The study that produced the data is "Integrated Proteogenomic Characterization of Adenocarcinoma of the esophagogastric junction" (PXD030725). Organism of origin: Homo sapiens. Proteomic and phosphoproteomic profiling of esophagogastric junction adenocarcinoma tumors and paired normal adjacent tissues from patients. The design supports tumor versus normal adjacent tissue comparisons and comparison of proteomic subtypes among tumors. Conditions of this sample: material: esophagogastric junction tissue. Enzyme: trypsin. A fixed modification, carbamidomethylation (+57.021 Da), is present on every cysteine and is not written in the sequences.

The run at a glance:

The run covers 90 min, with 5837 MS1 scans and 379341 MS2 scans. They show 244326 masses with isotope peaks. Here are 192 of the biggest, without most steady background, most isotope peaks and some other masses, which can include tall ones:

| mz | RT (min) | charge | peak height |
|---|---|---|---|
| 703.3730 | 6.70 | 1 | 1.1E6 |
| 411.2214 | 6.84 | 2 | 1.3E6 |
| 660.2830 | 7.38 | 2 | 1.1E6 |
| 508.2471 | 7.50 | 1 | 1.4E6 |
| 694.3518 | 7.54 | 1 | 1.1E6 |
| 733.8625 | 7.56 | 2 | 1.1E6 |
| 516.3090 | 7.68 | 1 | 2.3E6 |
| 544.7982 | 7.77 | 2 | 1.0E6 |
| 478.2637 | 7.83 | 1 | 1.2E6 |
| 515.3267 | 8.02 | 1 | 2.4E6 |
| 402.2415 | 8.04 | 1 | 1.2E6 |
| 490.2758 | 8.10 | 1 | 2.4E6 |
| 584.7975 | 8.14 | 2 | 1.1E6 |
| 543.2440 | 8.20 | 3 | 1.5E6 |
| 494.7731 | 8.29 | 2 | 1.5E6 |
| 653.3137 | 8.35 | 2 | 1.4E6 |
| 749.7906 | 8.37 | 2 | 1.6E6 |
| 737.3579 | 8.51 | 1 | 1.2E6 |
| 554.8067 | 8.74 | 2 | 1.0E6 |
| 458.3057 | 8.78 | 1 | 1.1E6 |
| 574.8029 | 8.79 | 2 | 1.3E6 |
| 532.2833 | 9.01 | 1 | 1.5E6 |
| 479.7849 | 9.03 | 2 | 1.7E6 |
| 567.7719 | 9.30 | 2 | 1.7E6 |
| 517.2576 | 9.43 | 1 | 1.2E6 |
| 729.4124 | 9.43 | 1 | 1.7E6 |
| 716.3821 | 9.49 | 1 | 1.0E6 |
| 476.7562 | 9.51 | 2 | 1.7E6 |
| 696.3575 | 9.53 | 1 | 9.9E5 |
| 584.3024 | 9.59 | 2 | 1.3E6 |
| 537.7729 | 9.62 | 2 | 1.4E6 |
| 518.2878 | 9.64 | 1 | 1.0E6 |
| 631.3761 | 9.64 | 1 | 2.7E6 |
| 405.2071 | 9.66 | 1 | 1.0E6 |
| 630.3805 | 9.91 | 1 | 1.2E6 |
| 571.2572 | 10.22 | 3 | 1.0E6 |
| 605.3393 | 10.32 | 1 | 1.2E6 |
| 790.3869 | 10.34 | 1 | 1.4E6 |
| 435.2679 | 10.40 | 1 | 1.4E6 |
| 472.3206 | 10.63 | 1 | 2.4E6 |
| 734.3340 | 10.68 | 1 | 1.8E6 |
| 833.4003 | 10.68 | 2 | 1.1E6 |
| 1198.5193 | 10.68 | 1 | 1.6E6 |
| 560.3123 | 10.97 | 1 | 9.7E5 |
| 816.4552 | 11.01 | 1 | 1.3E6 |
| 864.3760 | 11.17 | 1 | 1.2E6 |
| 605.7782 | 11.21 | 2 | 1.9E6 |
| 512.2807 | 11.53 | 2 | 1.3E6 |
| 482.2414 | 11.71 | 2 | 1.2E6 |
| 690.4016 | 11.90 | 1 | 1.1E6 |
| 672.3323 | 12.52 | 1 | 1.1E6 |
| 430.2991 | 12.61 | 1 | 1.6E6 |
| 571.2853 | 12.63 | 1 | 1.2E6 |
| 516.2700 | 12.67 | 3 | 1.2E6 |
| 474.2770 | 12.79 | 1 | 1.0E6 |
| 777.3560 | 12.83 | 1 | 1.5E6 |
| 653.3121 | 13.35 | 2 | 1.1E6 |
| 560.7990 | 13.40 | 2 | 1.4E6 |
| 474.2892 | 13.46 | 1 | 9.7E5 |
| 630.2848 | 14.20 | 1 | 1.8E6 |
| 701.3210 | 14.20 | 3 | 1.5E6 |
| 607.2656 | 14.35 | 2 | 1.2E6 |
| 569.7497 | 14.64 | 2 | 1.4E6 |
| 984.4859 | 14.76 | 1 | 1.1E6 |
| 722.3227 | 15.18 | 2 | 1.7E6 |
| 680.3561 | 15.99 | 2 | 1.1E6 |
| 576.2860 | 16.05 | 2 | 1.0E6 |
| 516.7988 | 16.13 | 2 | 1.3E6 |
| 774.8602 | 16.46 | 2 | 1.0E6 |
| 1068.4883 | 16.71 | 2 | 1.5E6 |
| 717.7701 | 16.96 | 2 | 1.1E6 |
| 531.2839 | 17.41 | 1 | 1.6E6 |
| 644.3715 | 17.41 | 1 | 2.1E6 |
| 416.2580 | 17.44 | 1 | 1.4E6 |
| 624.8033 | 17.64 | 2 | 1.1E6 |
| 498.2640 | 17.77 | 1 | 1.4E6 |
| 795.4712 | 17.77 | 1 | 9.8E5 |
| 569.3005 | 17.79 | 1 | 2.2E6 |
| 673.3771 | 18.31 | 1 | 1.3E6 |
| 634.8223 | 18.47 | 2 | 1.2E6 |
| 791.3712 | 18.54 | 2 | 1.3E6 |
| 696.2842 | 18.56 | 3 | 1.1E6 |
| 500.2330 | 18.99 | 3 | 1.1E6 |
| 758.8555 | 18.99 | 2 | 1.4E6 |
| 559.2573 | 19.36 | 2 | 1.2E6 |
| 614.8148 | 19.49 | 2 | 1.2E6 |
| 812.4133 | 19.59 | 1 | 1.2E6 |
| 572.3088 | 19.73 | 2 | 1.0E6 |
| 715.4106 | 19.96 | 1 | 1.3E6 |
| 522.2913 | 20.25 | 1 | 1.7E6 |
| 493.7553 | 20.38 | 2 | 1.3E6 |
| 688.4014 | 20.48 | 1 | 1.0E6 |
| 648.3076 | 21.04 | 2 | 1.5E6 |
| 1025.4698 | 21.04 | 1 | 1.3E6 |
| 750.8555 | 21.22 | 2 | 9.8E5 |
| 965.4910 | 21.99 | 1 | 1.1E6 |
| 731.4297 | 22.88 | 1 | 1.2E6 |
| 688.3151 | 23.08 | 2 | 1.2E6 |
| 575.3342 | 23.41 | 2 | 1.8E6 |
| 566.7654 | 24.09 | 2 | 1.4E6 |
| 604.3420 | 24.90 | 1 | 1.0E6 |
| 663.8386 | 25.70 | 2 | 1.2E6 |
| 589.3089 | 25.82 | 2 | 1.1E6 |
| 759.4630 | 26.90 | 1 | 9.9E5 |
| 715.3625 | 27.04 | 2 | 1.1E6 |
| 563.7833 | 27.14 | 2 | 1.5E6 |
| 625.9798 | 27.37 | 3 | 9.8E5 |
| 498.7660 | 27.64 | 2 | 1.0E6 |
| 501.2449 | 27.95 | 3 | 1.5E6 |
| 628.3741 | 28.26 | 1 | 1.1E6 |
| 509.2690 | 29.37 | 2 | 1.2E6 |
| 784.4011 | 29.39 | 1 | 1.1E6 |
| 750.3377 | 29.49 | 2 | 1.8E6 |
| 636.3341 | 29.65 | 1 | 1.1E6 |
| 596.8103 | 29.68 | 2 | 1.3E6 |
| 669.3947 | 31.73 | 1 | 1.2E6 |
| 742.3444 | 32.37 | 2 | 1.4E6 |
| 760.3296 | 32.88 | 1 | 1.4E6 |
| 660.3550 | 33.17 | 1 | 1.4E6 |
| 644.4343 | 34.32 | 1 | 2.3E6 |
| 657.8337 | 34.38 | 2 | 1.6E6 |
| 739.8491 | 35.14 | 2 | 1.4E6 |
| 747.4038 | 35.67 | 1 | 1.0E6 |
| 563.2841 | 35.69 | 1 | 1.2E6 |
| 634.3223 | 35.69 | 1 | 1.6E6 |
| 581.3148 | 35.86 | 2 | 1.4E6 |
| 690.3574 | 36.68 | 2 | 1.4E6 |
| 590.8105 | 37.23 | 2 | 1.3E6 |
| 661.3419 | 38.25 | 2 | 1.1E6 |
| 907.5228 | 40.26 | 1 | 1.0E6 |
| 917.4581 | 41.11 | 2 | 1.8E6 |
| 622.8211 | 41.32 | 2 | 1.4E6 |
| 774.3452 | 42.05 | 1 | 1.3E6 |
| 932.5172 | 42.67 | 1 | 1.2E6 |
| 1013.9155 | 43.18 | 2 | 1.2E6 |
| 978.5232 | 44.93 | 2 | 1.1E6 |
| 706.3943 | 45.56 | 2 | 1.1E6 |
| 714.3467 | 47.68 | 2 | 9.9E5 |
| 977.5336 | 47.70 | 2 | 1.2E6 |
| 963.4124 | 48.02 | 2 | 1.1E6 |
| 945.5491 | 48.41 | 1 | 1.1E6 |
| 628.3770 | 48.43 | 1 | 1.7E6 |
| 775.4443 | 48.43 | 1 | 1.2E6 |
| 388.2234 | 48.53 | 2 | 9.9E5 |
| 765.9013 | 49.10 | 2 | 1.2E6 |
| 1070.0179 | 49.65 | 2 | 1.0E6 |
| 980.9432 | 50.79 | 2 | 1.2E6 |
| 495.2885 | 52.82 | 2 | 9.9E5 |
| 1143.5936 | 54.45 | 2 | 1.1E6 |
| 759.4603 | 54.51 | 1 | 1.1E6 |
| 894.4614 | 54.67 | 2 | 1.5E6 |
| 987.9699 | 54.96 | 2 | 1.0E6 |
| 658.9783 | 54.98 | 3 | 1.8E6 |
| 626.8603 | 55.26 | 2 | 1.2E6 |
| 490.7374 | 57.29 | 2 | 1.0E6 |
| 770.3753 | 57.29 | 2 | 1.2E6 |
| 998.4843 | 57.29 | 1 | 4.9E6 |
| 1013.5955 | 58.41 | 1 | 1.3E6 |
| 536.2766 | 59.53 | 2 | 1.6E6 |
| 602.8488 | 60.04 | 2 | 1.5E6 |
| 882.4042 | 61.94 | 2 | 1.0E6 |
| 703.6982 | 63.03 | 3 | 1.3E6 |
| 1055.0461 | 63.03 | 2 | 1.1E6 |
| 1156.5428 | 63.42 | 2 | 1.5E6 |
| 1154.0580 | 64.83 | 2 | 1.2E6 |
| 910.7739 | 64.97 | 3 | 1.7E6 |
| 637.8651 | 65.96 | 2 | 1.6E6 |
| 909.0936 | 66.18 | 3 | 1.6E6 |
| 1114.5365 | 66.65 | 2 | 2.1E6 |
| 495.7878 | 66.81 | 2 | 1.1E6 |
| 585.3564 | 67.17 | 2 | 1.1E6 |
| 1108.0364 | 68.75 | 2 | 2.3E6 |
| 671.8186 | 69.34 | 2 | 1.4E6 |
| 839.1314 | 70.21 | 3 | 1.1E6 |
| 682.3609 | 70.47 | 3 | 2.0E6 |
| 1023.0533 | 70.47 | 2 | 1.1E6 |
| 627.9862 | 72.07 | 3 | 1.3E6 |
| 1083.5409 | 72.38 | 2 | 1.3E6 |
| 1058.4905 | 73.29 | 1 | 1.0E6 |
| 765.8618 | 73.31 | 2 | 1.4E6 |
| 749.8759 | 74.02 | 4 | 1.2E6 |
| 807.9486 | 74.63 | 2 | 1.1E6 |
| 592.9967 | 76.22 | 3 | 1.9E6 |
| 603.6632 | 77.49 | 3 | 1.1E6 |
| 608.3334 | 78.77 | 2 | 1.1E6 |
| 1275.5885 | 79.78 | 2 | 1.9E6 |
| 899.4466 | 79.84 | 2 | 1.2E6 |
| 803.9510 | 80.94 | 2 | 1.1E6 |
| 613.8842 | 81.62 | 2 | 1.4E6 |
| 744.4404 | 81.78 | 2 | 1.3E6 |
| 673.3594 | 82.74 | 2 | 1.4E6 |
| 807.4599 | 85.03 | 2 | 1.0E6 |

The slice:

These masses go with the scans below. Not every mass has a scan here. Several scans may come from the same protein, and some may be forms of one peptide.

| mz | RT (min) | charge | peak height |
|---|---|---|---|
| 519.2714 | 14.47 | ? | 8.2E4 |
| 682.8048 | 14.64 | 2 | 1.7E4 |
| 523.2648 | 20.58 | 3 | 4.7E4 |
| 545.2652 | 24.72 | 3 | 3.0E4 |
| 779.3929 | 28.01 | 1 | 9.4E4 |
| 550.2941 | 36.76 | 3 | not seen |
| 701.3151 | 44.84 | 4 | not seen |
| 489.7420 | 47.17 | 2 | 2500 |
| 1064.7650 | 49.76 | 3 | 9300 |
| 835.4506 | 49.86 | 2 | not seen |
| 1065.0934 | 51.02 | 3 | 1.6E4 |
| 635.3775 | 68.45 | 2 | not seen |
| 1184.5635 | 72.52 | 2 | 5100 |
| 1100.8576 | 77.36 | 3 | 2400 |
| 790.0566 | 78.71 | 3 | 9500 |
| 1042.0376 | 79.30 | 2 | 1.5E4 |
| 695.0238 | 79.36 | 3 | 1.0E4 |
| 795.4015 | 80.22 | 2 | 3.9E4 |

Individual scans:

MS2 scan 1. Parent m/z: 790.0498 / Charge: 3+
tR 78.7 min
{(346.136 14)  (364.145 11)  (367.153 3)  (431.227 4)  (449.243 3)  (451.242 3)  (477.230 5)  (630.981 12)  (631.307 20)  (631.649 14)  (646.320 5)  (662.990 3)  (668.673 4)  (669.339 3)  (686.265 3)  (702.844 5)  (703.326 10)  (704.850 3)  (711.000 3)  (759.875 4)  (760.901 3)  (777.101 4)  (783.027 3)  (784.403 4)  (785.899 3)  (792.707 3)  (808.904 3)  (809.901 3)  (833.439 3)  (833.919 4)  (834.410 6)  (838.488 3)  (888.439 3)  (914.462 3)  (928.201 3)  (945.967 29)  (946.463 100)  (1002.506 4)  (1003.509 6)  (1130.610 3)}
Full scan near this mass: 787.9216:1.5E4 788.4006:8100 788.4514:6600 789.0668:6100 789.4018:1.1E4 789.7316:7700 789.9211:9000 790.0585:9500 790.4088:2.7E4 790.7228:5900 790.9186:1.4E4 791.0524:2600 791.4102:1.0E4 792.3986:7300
Fragment assignments: no assignments
Putative IDs: none found

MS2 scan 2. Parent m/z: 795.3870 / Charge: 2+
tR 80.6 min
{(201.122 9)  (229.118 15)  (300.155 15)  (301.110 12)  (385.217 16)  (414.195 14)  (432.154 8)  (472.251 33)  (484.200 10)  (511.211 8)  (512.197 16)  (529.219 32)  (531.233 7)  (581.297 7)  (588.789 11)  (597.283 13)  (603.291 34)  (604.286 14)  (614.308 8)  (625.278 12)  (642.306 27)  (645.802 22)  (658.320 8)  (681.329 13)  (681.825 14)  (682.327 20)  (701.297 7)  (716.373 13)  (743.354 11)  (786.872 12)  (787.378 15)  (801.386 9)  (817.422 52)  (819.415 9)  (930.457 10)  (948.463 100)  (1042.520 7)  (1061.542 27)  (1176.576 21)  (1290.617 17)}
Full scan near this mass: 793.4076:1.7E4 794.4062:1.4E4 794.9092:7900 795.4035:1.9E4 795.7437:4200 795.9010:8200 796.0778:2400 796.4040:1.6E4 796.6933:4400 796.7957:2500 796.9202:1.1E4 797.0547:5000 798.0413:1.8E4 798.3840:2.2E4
Fragment assignments:
mz,ion
201.122,a2
229.118,b2
300.155,b3
385.217,y3
414.195,b4
472.251,y4
511.211,b5-H2O
512.197,b5-NH3
529.219,b5
588.789,y10²⁺
603.291,y5
614.308,a6
625.278,b6-NH3
642.306,b6
645.802,y11²⁺
681.329,y12²⁺
681.825,y12²⁺+i
682.327,y12²⁺+2i
716.373,y6
786.872,prec-NH3²⁺
787.378,prec-NH3²⁺+i
817.422,y7
930.457,y8-H2O
948.463,y8
1061.542,y9
1176.576,y10
1290.617,y11
Putative IDs:
1. DLANDIMTLMSHTK, probability 0.99
From: AP-3 complex subunit delta-1 (AP3D1, O14617)

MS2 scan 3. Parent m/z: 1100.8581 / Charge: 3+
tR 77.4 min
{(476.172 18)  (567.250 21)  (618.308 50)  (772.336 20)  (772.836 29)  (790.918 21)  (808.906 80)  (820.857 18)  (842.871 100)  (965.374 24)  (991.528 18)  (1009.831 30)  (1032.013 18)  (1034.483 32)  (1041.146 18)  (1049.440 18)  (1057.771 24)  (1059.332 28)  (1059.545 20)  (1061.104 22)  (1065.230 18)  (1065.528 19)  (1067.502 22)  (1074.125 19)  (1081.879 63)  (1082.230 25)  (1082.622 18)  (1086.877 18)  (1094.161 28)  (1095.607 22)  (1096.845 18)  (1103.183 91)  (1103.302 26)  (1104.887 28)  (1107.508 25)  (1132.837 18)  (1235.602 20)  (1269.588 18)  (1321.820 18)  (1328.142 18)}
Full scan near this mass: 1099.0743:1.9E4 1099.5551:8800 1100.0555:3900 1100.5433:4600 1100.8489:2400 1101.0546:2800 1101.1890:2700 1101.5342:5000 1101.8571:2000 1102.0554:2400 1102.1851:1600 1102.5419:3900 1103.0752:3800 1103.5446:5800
Fragment assignments:
mz,ion
618.308,y11²⁺
808.906,y15²⁺
842.871,b15²⁺
1235.602,y11
Putative IDs:
1. LHVDTGMEGDWCGLIPVGQPCMQVTTTGLK, probability 0.60
2. anything else, probability 0.40
From: Thiamine pyrophosphokinase 1 (TPK1, Q9H3S4), if the peptide is right

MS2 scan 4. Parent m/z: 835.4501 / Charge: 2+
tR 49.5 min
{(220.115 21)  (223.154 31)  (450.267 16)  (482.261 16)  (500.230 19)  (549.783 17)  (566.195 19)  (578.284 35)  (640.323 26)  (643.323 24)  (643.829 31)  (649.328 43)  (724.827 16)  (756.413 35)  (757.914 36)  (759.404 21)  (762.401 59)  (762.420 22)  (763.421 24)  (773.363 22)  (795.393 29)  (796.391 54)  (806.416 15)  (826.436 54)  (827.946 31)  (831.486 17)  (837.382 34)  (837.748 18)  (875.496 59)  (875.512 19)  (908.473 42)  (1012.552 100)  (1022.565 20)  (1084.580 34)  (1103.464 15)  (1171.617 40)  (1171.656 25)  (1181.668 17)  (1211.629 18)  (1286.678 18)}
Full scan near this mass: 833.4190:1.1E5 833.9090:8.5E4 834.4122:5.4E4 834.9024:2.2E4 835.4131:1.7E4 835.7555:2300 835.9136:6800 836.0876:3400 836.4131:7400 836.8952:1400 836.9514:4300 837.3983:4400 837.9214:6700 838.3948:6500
Fragment assignments:
mz,ion
482.261,b5-H2O
578.284,y5
640.323,b7-H2O
643.323,y12²⁺
643.829,y12²⁺+i
649.328,y6
756.413,y14²⁺
762.420,y7
795.393,b8
826.436,prec-H2O²⁺
875.496,y8
908.473,b9
1012.552,y9
Putative IDs:
1. SALLDSAHLLASSTQR, probability 0.90
From: AP-3 complex subunit delta-1 (AP3D1, O14617)

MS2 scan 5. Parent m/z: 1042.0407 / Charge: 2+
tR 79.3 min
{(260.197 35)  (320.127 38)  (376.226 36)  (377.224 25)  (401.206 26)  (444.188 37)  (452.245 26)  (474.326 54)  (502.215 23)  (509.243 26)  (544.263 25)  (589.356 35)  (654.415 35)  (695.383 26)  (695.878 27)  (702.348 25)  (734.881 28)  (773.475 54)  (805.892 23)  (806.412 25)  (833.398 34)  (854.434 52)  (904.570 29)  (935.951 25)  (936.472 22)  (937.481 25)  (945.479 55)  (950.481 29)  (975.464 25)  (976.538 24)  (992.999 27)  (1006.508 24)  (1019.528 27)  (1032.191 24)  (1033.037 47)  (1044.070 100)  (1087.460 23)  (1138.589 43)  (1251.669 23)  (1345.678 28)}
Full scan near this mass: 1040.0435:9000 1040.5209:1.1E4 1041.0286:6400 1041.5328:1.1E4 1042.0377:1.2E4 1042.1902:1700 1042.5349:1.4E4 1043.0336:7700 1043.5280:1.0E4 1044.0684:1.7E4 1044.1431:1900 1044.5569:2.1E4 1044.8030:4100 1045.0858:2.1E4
Fragment assignments:
mz,ion
260.197,y2
376.226,b3
474.326,y4
589.356,y5
773.475,y7
854.434,y15²⁺
935.951,y16²⁺
945.479,b8
1033.037,prec-H2O²⁺
1138.589,y10
1251.669,y11
Putative IDs:
1. VLYFGDHIYSDLADLTLK, probability 0.90
From: 5'-nucleotidase domain-containing protein 3 (NT5DC3, Q86UY8)

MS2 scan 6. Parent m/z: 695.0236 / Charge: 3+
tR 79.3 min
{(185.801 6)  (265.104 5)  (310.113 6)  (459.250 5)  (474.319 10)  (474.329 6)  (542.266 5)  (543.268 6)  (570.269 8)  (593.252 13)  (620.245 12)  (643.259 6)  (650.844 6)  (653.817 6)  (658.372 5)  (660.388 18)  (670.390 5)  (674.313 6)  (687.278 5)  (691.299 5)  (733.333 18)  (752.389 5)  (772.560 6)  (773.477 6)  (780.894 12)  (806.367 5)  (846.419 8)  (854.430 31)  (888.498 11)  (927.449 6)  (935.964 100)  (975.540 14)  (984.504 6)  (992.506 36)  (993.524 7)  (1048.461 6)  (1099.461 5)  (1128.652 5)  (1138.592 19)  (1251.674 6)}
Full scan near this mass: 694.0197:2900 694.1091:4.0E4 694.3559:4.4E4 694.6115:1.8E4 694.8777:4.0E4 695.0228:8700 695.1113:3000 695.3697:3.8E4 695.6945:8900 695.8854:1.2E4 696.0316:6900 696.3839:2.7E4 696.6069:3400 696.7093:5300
The same neutral mass as scan 5, in a different charge state and at about the same time. Recurring here: that scan's y4, y7, y10, y11, y15²⁺ and y16²⁺.
Fragment assignments:
mz,ion
310.113,int(GDH)
474.329,y4
660.388,y6
752.389,y13²⁺
773.477,y7
780.894,y14²⁺
854.430,y15²⁺
888.498,y8
927.449,y16-NH3²⁺
935.964,y16²⁺
975.540,y9
992.506,y17²⁺
1138.592,y10
1251.674,y11
Putative IDs:
1. VLYFGDHIYSDLADLTLK, probability 0.99
From: 5'-nucleotidase domain-containing protein 3 (NT5DC3, Q86UY8)

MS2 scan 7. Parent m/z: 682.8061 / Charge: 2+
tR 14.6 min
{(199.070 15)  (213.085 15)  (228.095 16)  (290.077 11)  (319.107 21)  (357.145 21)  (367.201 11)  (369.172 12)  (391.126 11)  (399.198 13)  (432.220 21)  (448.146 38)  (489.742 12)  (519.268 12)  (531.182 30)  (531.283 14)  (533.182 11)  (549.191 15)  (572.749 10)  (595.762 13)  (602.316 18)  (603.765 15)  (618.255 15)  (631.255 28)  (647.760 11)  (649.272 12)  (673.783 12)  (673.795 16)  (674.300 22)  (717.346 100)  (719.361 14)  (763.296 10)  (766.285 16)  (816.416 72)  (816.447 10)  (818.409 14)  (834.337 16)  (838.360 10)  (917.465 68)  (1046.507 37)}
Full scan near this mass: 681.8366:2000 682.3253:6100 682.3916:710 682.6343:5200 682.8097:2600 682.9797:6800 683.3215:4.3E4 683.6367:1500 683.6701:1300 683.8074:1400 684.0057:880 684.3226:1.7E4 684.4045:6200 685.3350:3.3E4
Fragment assignments:
mz,ion
290.077,int(CE)
319.107,b3
391.126,int(CET)
432.220,y3
448.146,b4
531.182,b5-H2O
531.283,y4
549.191,b5
602.316,y5
603.765,y10²⁺
673.795,prec-H2O²⁺
674.300,prec-NH3²⁺
717.346,y6
763.296,b7
816.416,y7
834.337,b8
917.465,y8
1046.507,y9
Putative IDs:
1. TGCETVDAVQER, probability 0.99
From: SUN domain-containing protein 1 (SUN1, O94901)

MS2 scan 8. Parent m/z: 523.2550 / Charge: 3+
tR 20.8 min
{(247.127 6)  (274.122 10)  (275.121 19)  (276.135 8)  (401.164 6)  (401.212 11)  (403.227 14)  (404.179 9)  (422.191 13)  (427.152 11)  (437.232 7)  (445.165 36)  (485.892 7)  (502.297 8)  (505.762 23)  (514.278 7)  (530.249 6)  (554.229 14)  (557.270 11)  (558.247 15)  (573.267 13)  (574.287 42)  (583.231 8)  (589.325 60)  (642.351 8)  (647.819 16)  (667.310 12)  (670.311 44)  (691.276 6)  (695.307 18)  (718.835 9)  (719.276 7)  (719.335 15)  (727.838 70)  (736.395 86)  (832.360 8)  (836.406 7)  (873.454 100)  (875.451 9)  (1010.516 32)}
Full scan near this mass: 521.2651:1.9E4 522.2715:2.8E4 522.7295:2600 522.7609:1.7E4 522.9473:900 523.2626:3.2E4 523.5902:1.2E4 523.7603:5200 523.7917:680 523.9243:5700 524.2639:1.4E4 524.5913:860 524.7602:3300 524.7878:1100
Fragment assignments:
mz,ion
274.122,b2
275.121,int(HH)
403.227,y3
422.191,int(FHH)
437.232,y7²⁺
445.165,int(CFH)
502.297,y4
505.762,y8²⁺
530.249,a4
558.247,b4
574.287,y9²⁺
589.325,y5
647.819,y10²⁺
667.310,a5
695.307,b5
718.835,y11-H2O²⁺
719.335,y11-NH3²⁺
727.838,y11²⁺
736.395,y6
832.360,b6
873.454,y7
1010.516,y8
Putative IDs:
1. ICFHHHFSVVER, probability 0.99
From: AP-3 complex subunit delta-1 (AP3D1, O14617)

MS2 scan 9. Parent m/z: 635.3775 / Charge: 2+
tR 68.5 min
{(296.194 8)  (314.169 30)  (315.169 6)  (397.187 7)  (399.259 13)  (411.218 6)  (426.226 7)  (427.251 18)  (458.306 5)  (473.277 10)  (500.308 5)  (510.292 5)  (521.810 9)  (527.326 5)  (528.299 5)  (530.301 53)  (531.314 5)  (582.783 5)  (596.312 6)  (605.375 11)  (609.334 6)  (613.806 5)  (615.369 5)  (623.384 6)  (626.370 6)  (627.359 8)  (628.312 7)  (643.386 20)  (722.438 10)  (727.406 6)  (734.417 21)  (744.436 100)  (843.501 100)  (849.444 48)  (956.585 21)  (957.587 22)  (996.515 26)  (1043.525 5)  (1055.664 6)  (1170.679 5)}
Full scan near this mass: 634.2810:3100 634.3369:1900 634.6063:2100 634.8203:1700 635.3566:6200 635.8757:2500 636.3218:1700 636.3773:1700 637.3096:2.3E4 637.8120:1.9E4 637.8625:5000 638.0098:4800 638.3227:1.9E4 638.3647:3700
Fragment assignments:
mz,ion
314.169,b3
399.259,a4
427.251,b4
473.277,y5
530.301,y6
626.370,prec-H2O²⁺
643.386,y7
722.438,b7-H2O
727.406,y8-NH3
744.436,y8
843.501,y9
956.585,y10
957.587,y10+i
1055.664,y11
1170.679,y12
Putative IDs:
1. VDVIVTLGGLAGR, probability 0.99
From: Thiamine pyrophosphokinase 1 (TPK1, Q9H3S4)

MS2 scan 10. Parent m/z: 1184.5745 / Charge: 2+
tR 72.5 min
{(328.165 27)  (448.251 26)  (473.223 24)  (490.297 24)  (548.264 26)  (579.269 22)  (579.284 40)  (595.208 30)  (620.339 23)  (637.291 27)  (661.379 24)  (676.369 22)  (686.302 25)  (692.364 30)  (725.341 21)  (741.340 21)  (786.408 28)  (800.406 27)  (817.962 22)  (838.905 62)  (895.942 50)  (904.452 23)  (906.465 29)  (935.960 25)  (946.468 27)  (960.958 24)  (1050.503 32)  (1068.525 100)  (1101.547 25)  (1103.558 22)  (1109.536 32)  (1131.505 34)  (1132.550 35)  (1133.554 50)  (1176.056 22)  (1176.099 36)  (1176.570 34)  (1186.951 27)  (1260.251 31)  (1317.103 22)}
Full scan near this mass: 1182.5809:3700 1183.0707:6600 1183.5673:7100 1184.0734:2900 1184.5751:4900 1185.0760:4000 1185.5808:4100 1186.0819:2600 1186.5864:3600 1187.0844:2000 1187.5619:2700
Fragment assignments:
mz,ion
579.284,y5
676.369,b7
692.364,y6
838.905,b16²⁺
906.465,y8
960.958,b18²⁺
Putative IDs:
1. IGYLAASQSFHEGTDVIMLTTN, probability 0.60
2. anything else, probability 0.40
From: AP-3 complex subunit delta-1 (AP3D1, O14617), if the peptide is right

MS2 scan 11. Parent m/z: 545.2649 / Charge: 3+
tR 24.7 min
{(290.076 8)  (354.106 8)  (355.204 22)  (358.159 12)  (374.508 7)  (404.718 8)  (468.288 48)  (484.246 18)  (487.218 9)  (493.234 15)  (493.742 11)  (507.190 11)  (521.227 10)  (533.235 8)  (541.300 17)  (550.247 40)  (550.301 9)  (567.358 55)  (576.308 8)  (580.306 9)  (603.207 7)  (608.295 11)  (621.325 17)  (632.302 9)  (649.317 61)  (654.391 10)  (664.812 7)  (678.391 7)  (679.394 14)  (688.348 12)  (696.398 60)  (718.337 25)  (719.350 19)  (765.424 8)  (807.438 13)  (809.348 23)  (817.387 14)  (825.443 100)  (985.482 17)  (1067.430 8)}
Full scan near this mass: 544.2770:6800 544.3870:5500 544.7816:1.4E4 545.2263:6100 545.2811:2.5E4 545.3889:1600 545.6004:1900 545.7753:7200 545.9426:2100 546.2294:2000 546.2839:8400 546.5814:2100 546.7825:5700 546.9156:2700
Fragment assignments:
mz,ion
290.076,int(CE)
355.204,y3
358.159,int(EEV)
404.718,y7-NH3²⁺
468.288,y4
493.234,y8²⁺
550.247,b4
567.358,y5
621.325,a5
649.317,b5
678.391,y6-H2O
696.398,y6
807.438,y7-H2O
809.348,b6
825.443,y7
985.482,y8
1067.430,b8
Putative IDs:
1. KYEEVCEEVLHAK, probability 0.99
From: Uveal autoantigen with coiled-coil domains and ankyrin repeats (UACA, Q9BZF9)

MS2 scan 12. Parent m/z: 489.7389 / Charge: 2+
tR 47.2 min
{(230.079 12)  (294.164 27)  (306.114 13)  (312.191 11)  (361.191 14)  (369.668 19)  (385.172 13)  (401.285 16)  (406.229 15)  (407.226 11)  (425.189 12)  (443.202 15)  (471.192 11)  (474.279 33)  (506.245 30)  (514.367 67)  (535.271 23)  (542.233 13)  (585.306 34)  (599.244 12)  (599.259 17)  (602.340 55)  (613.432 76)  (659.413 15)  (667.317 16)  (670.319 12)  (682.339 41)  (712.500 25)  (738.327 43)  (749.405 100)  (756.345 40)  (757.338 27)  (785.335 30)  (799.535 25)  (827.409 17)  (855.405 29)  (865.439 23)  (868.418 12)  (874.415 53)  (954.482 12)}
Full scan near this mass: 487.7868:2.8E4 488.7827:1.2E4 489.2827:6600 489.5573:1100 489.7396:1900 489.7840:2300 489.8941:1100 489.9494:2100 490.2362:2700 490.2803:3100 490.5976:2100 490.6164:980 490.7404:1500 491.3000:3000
Fragment assignments:
mz,ion
230.079,b2
474.279,y3
585.306,y4-NH3
602.340,y4
749.405,y5
Putative IDs:
1. NDFQIWR, probability 0.55
2. anything else, probability 0.45
From: Ubiquitin-associated domain-containing protein 2 (UBAC2, Q8NBM4), if the peptide is right
Probably co-isolated: RHPDYSVVLLLR [z=3] - y3 401.285, b4 506.245, b6 756.345, y7 799.535, b8 954.482

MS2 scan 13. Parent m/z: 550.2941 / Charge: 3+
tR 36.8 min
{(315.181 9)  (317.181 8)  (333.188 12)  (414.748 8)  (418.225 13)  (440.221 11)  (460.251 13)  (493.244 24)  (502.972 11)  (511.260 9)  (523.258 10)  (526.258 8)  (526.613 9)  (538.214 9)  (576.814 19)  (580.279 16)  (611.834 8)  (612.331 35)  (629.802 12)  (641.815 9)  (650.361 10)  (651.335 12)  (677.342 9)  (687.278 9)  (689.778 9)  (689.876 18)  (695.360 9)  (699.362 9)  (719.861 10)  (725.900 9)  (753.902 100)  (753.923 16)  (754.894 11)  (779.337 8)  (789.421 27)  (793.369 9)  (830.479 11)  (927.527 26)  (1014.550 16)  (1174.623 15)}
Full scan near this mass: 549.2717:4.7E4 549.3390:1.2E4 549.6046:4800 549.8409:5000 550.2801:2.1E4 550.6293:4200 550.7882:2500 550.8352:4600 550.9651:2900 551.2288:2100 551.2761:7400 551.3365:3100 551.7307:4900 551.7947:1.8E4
Fragment assignments:
mz,ion
315.181,y5-NH3²⁺
333.188,y2
493.244,b12-H2O²⁺
611.834,y11²⁺
689.876,y13²⁺
753.902,y15²⁺
789.421,y16²⁺
830.479,y7
927.527,y8
1014.550,y9
Putative IDs:
1. AAGAGVAHSPPSTLVWK, probability 0.99
From: Lamin-B2 (LMNB2, Q03252)

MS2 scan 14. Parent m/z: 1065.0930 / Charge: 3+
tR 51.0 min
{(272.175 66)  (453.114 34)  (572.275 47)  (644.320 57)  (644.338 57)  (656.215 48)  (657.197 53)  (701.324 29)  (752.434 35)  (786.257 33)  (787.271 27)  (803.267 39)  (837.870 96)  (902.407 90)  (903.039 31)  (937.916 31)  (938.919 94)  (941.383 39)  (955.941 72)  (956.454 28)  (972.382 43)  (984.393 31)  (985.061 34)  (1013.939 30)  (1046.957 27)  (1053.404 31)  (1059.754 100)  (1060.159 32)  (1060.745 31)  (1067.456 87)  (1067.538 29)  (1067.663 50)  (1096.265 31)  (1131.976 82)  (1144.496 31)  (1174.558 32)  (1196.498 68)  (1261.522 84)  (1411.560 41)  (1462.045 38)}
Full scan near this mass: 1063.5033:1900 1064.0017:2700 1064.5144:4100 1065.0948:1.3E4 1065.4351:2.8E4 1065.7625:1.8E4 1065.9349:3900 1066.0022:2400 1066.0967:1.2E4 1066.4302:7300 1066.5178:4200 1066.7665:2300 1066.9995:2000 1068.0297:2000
Fragment assignments:
mz,ion
272.175,y2
572.275,y5
656.215,b6-NH3
701.324,y6
1067.456,y18²⁺
1131.976,y19²⁺
1196.498,y20²⁺
Putative IDs:
1. ENENGEEEEEEAEFGEEDLFHQ[Deamidated]QGDPR, probability 0.35
2. ENEN[Deamidated]GEEEEEEAEFGEEDLFHQQGDPR, probability 0.05
3. ENENGEEEEEEAEFGEEDLFHQQ[Deamidated]GDPR, probability 0.05
4. anything else, probability 0.55
Localization is not certain.
From: Lamin-B2 (LMNB2, Q03252), if the peptide is right

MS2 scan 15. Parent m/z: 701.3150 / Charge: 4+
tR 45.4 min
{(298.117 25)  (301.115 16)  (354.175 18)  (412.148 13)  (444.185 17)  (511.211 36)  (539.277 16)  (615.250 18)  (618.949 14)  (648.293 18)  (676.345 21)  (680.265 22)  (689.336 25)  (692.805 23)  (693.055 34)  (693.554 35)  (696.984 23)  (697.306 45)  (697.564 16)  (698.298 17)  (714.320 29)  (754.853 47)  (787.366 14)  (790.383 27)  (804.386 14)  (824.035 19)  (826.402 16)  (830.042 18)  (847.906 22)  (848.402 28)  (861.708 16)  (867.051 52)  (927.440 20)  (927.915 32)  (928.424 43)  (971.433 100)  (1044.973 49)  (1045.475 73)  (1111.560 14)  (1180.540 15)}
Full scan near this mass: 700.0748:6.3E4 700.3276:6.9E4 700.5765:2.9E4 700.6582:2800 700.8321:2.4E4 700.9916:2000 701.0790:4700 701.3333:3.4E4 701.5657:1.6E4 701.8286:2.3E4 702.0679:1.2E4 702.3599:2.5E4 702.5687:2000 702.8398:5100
Fragment assignments:
mz,ion
298.117,b2-NH3
301.115,int(EGN)
444.185,b3
539.277,y4
615.250,b5
618.949,y15³⁺
676.345,y5
689.336,y11²⁺
696.984,y17³⁺
714.320,b6
754.853,y12²⁺
790.383,y6
804.386,y13²⁺
830.042,y21³⁺
847.906,y14²⁺
848.402,y14²⁺+i
927.440,y7
927.915,y15²⁺
928.424,y15²⁺+i
971.433,y16²⁺
1044.973,y17²⁺
1045.475,y17²⁺+i
1111.560,y9
Putative IDs:
1. WQEGNVFSCSVMHEALHNHYTQK, probability 0.99
From: Immunoglobulin heavy constant gamma 4 (IGHG4, P01861)

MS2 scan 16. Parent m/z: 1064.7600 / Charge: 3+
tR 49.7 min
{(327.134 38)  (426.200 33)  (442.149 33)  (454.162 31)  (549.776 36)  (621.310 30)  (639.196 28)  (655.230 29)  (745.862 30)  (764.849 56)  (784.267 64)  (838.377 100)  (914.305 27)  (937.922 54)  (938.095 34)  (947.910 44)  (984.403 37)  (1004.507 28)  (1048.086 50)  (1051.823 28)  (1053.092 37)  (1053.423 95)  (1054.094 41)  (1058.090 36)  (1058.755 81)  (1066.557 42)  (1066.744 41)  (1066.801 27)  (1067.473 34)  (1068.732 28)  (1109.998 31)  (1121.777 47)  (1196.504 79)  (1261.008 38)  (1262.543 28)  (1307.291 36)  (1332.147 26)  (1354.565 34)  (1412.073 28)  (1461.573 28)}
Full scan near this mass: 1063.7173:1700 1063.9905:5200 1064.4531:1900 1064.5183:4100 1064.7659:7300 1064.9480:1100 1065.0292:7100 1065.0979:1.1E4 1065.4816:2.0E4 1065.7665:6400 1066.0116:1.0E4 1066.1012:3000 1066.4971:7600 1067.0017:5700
Fragment assignments:
mz,ion
655.230,b6-H2O
784.267,b7-H2O
914.305,b8-NH3
937.922,y16²⁺
1058.755,prec-H2O³⁺
Putative IDs:
1. ENENGEEEEEEAEFGEEDLFHQQGDPR, probability 0.60
2. anything else, probability 0.40
From: Lamin-B2 (LMNB2, Q03252), if the peptide is right

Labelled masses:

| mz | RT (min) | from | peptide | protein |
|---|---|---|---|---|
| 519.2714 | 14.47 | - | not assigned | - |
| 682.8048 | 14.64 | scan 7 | TGCETVDAVQER | SUN1 |
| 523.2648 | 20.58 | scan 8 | ICFHHHFSVVER | AP3D1 |
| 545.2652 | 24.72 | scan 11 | KYEEVCEEVLHAK | UACA |
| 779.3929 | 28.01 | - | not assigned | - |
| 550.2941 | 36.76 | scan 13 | AAGAGVAHSPPSTLVWK | LMNB2 |
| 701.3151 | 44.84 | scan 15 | WQEGNVFSCSVMHEALHNHYTQK | IGHG4 |
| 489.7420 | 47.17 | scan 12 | NDFQIWR (uncertain) | UBAC2, if the peptide is right |
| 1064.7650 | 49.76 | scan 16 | ENENGEEEEEEAEFGEEDLFHQQGDPR (uncertain) | LMNB2, if the peptide is right |
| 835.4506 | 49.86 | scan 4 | SALLDSAHLLASSTQR | AP3D1 |
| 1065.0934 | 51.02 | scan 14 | ENENGEEEEEEAEFGEEDLFHQ[Deamidated]QGDPR (only a guess) | LMNB2, if the peptide is right |
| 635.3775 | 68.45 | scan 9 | VDVIVTLGGLAGR | TPK1 |
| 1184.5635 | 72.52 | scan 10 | IGYLAASQSFHEGTDVIMLTTN (uncertain) | AP3D1, if the peptide is right |
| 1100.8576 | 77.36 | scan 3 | LHVDTGMEGDWCGLIPVGQPCMQVTTTGLK (uncertain) | TPK1, if the peptide is right |
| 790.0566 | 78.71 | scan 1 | not assigned | - |
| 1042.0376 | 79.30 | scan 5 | VLYFGDHIYSDLADLTLK | NT5DC3 |
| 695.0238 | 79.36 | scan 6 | VLYFGDHIYSDLADLTLK | NT5DC3 |
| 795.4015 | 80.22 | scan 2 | DLANDIMTLMSHTK | AP3D1 |

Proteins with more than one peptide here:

- Scans 2, 4 and 8: 3 peptides of AP-3 complex subunit delta-1 (AP3D1, O14617). These scans cover residues 146-159, 460-475 and 1088-1099 of its 1153 residues. Scan 10 may belong here too.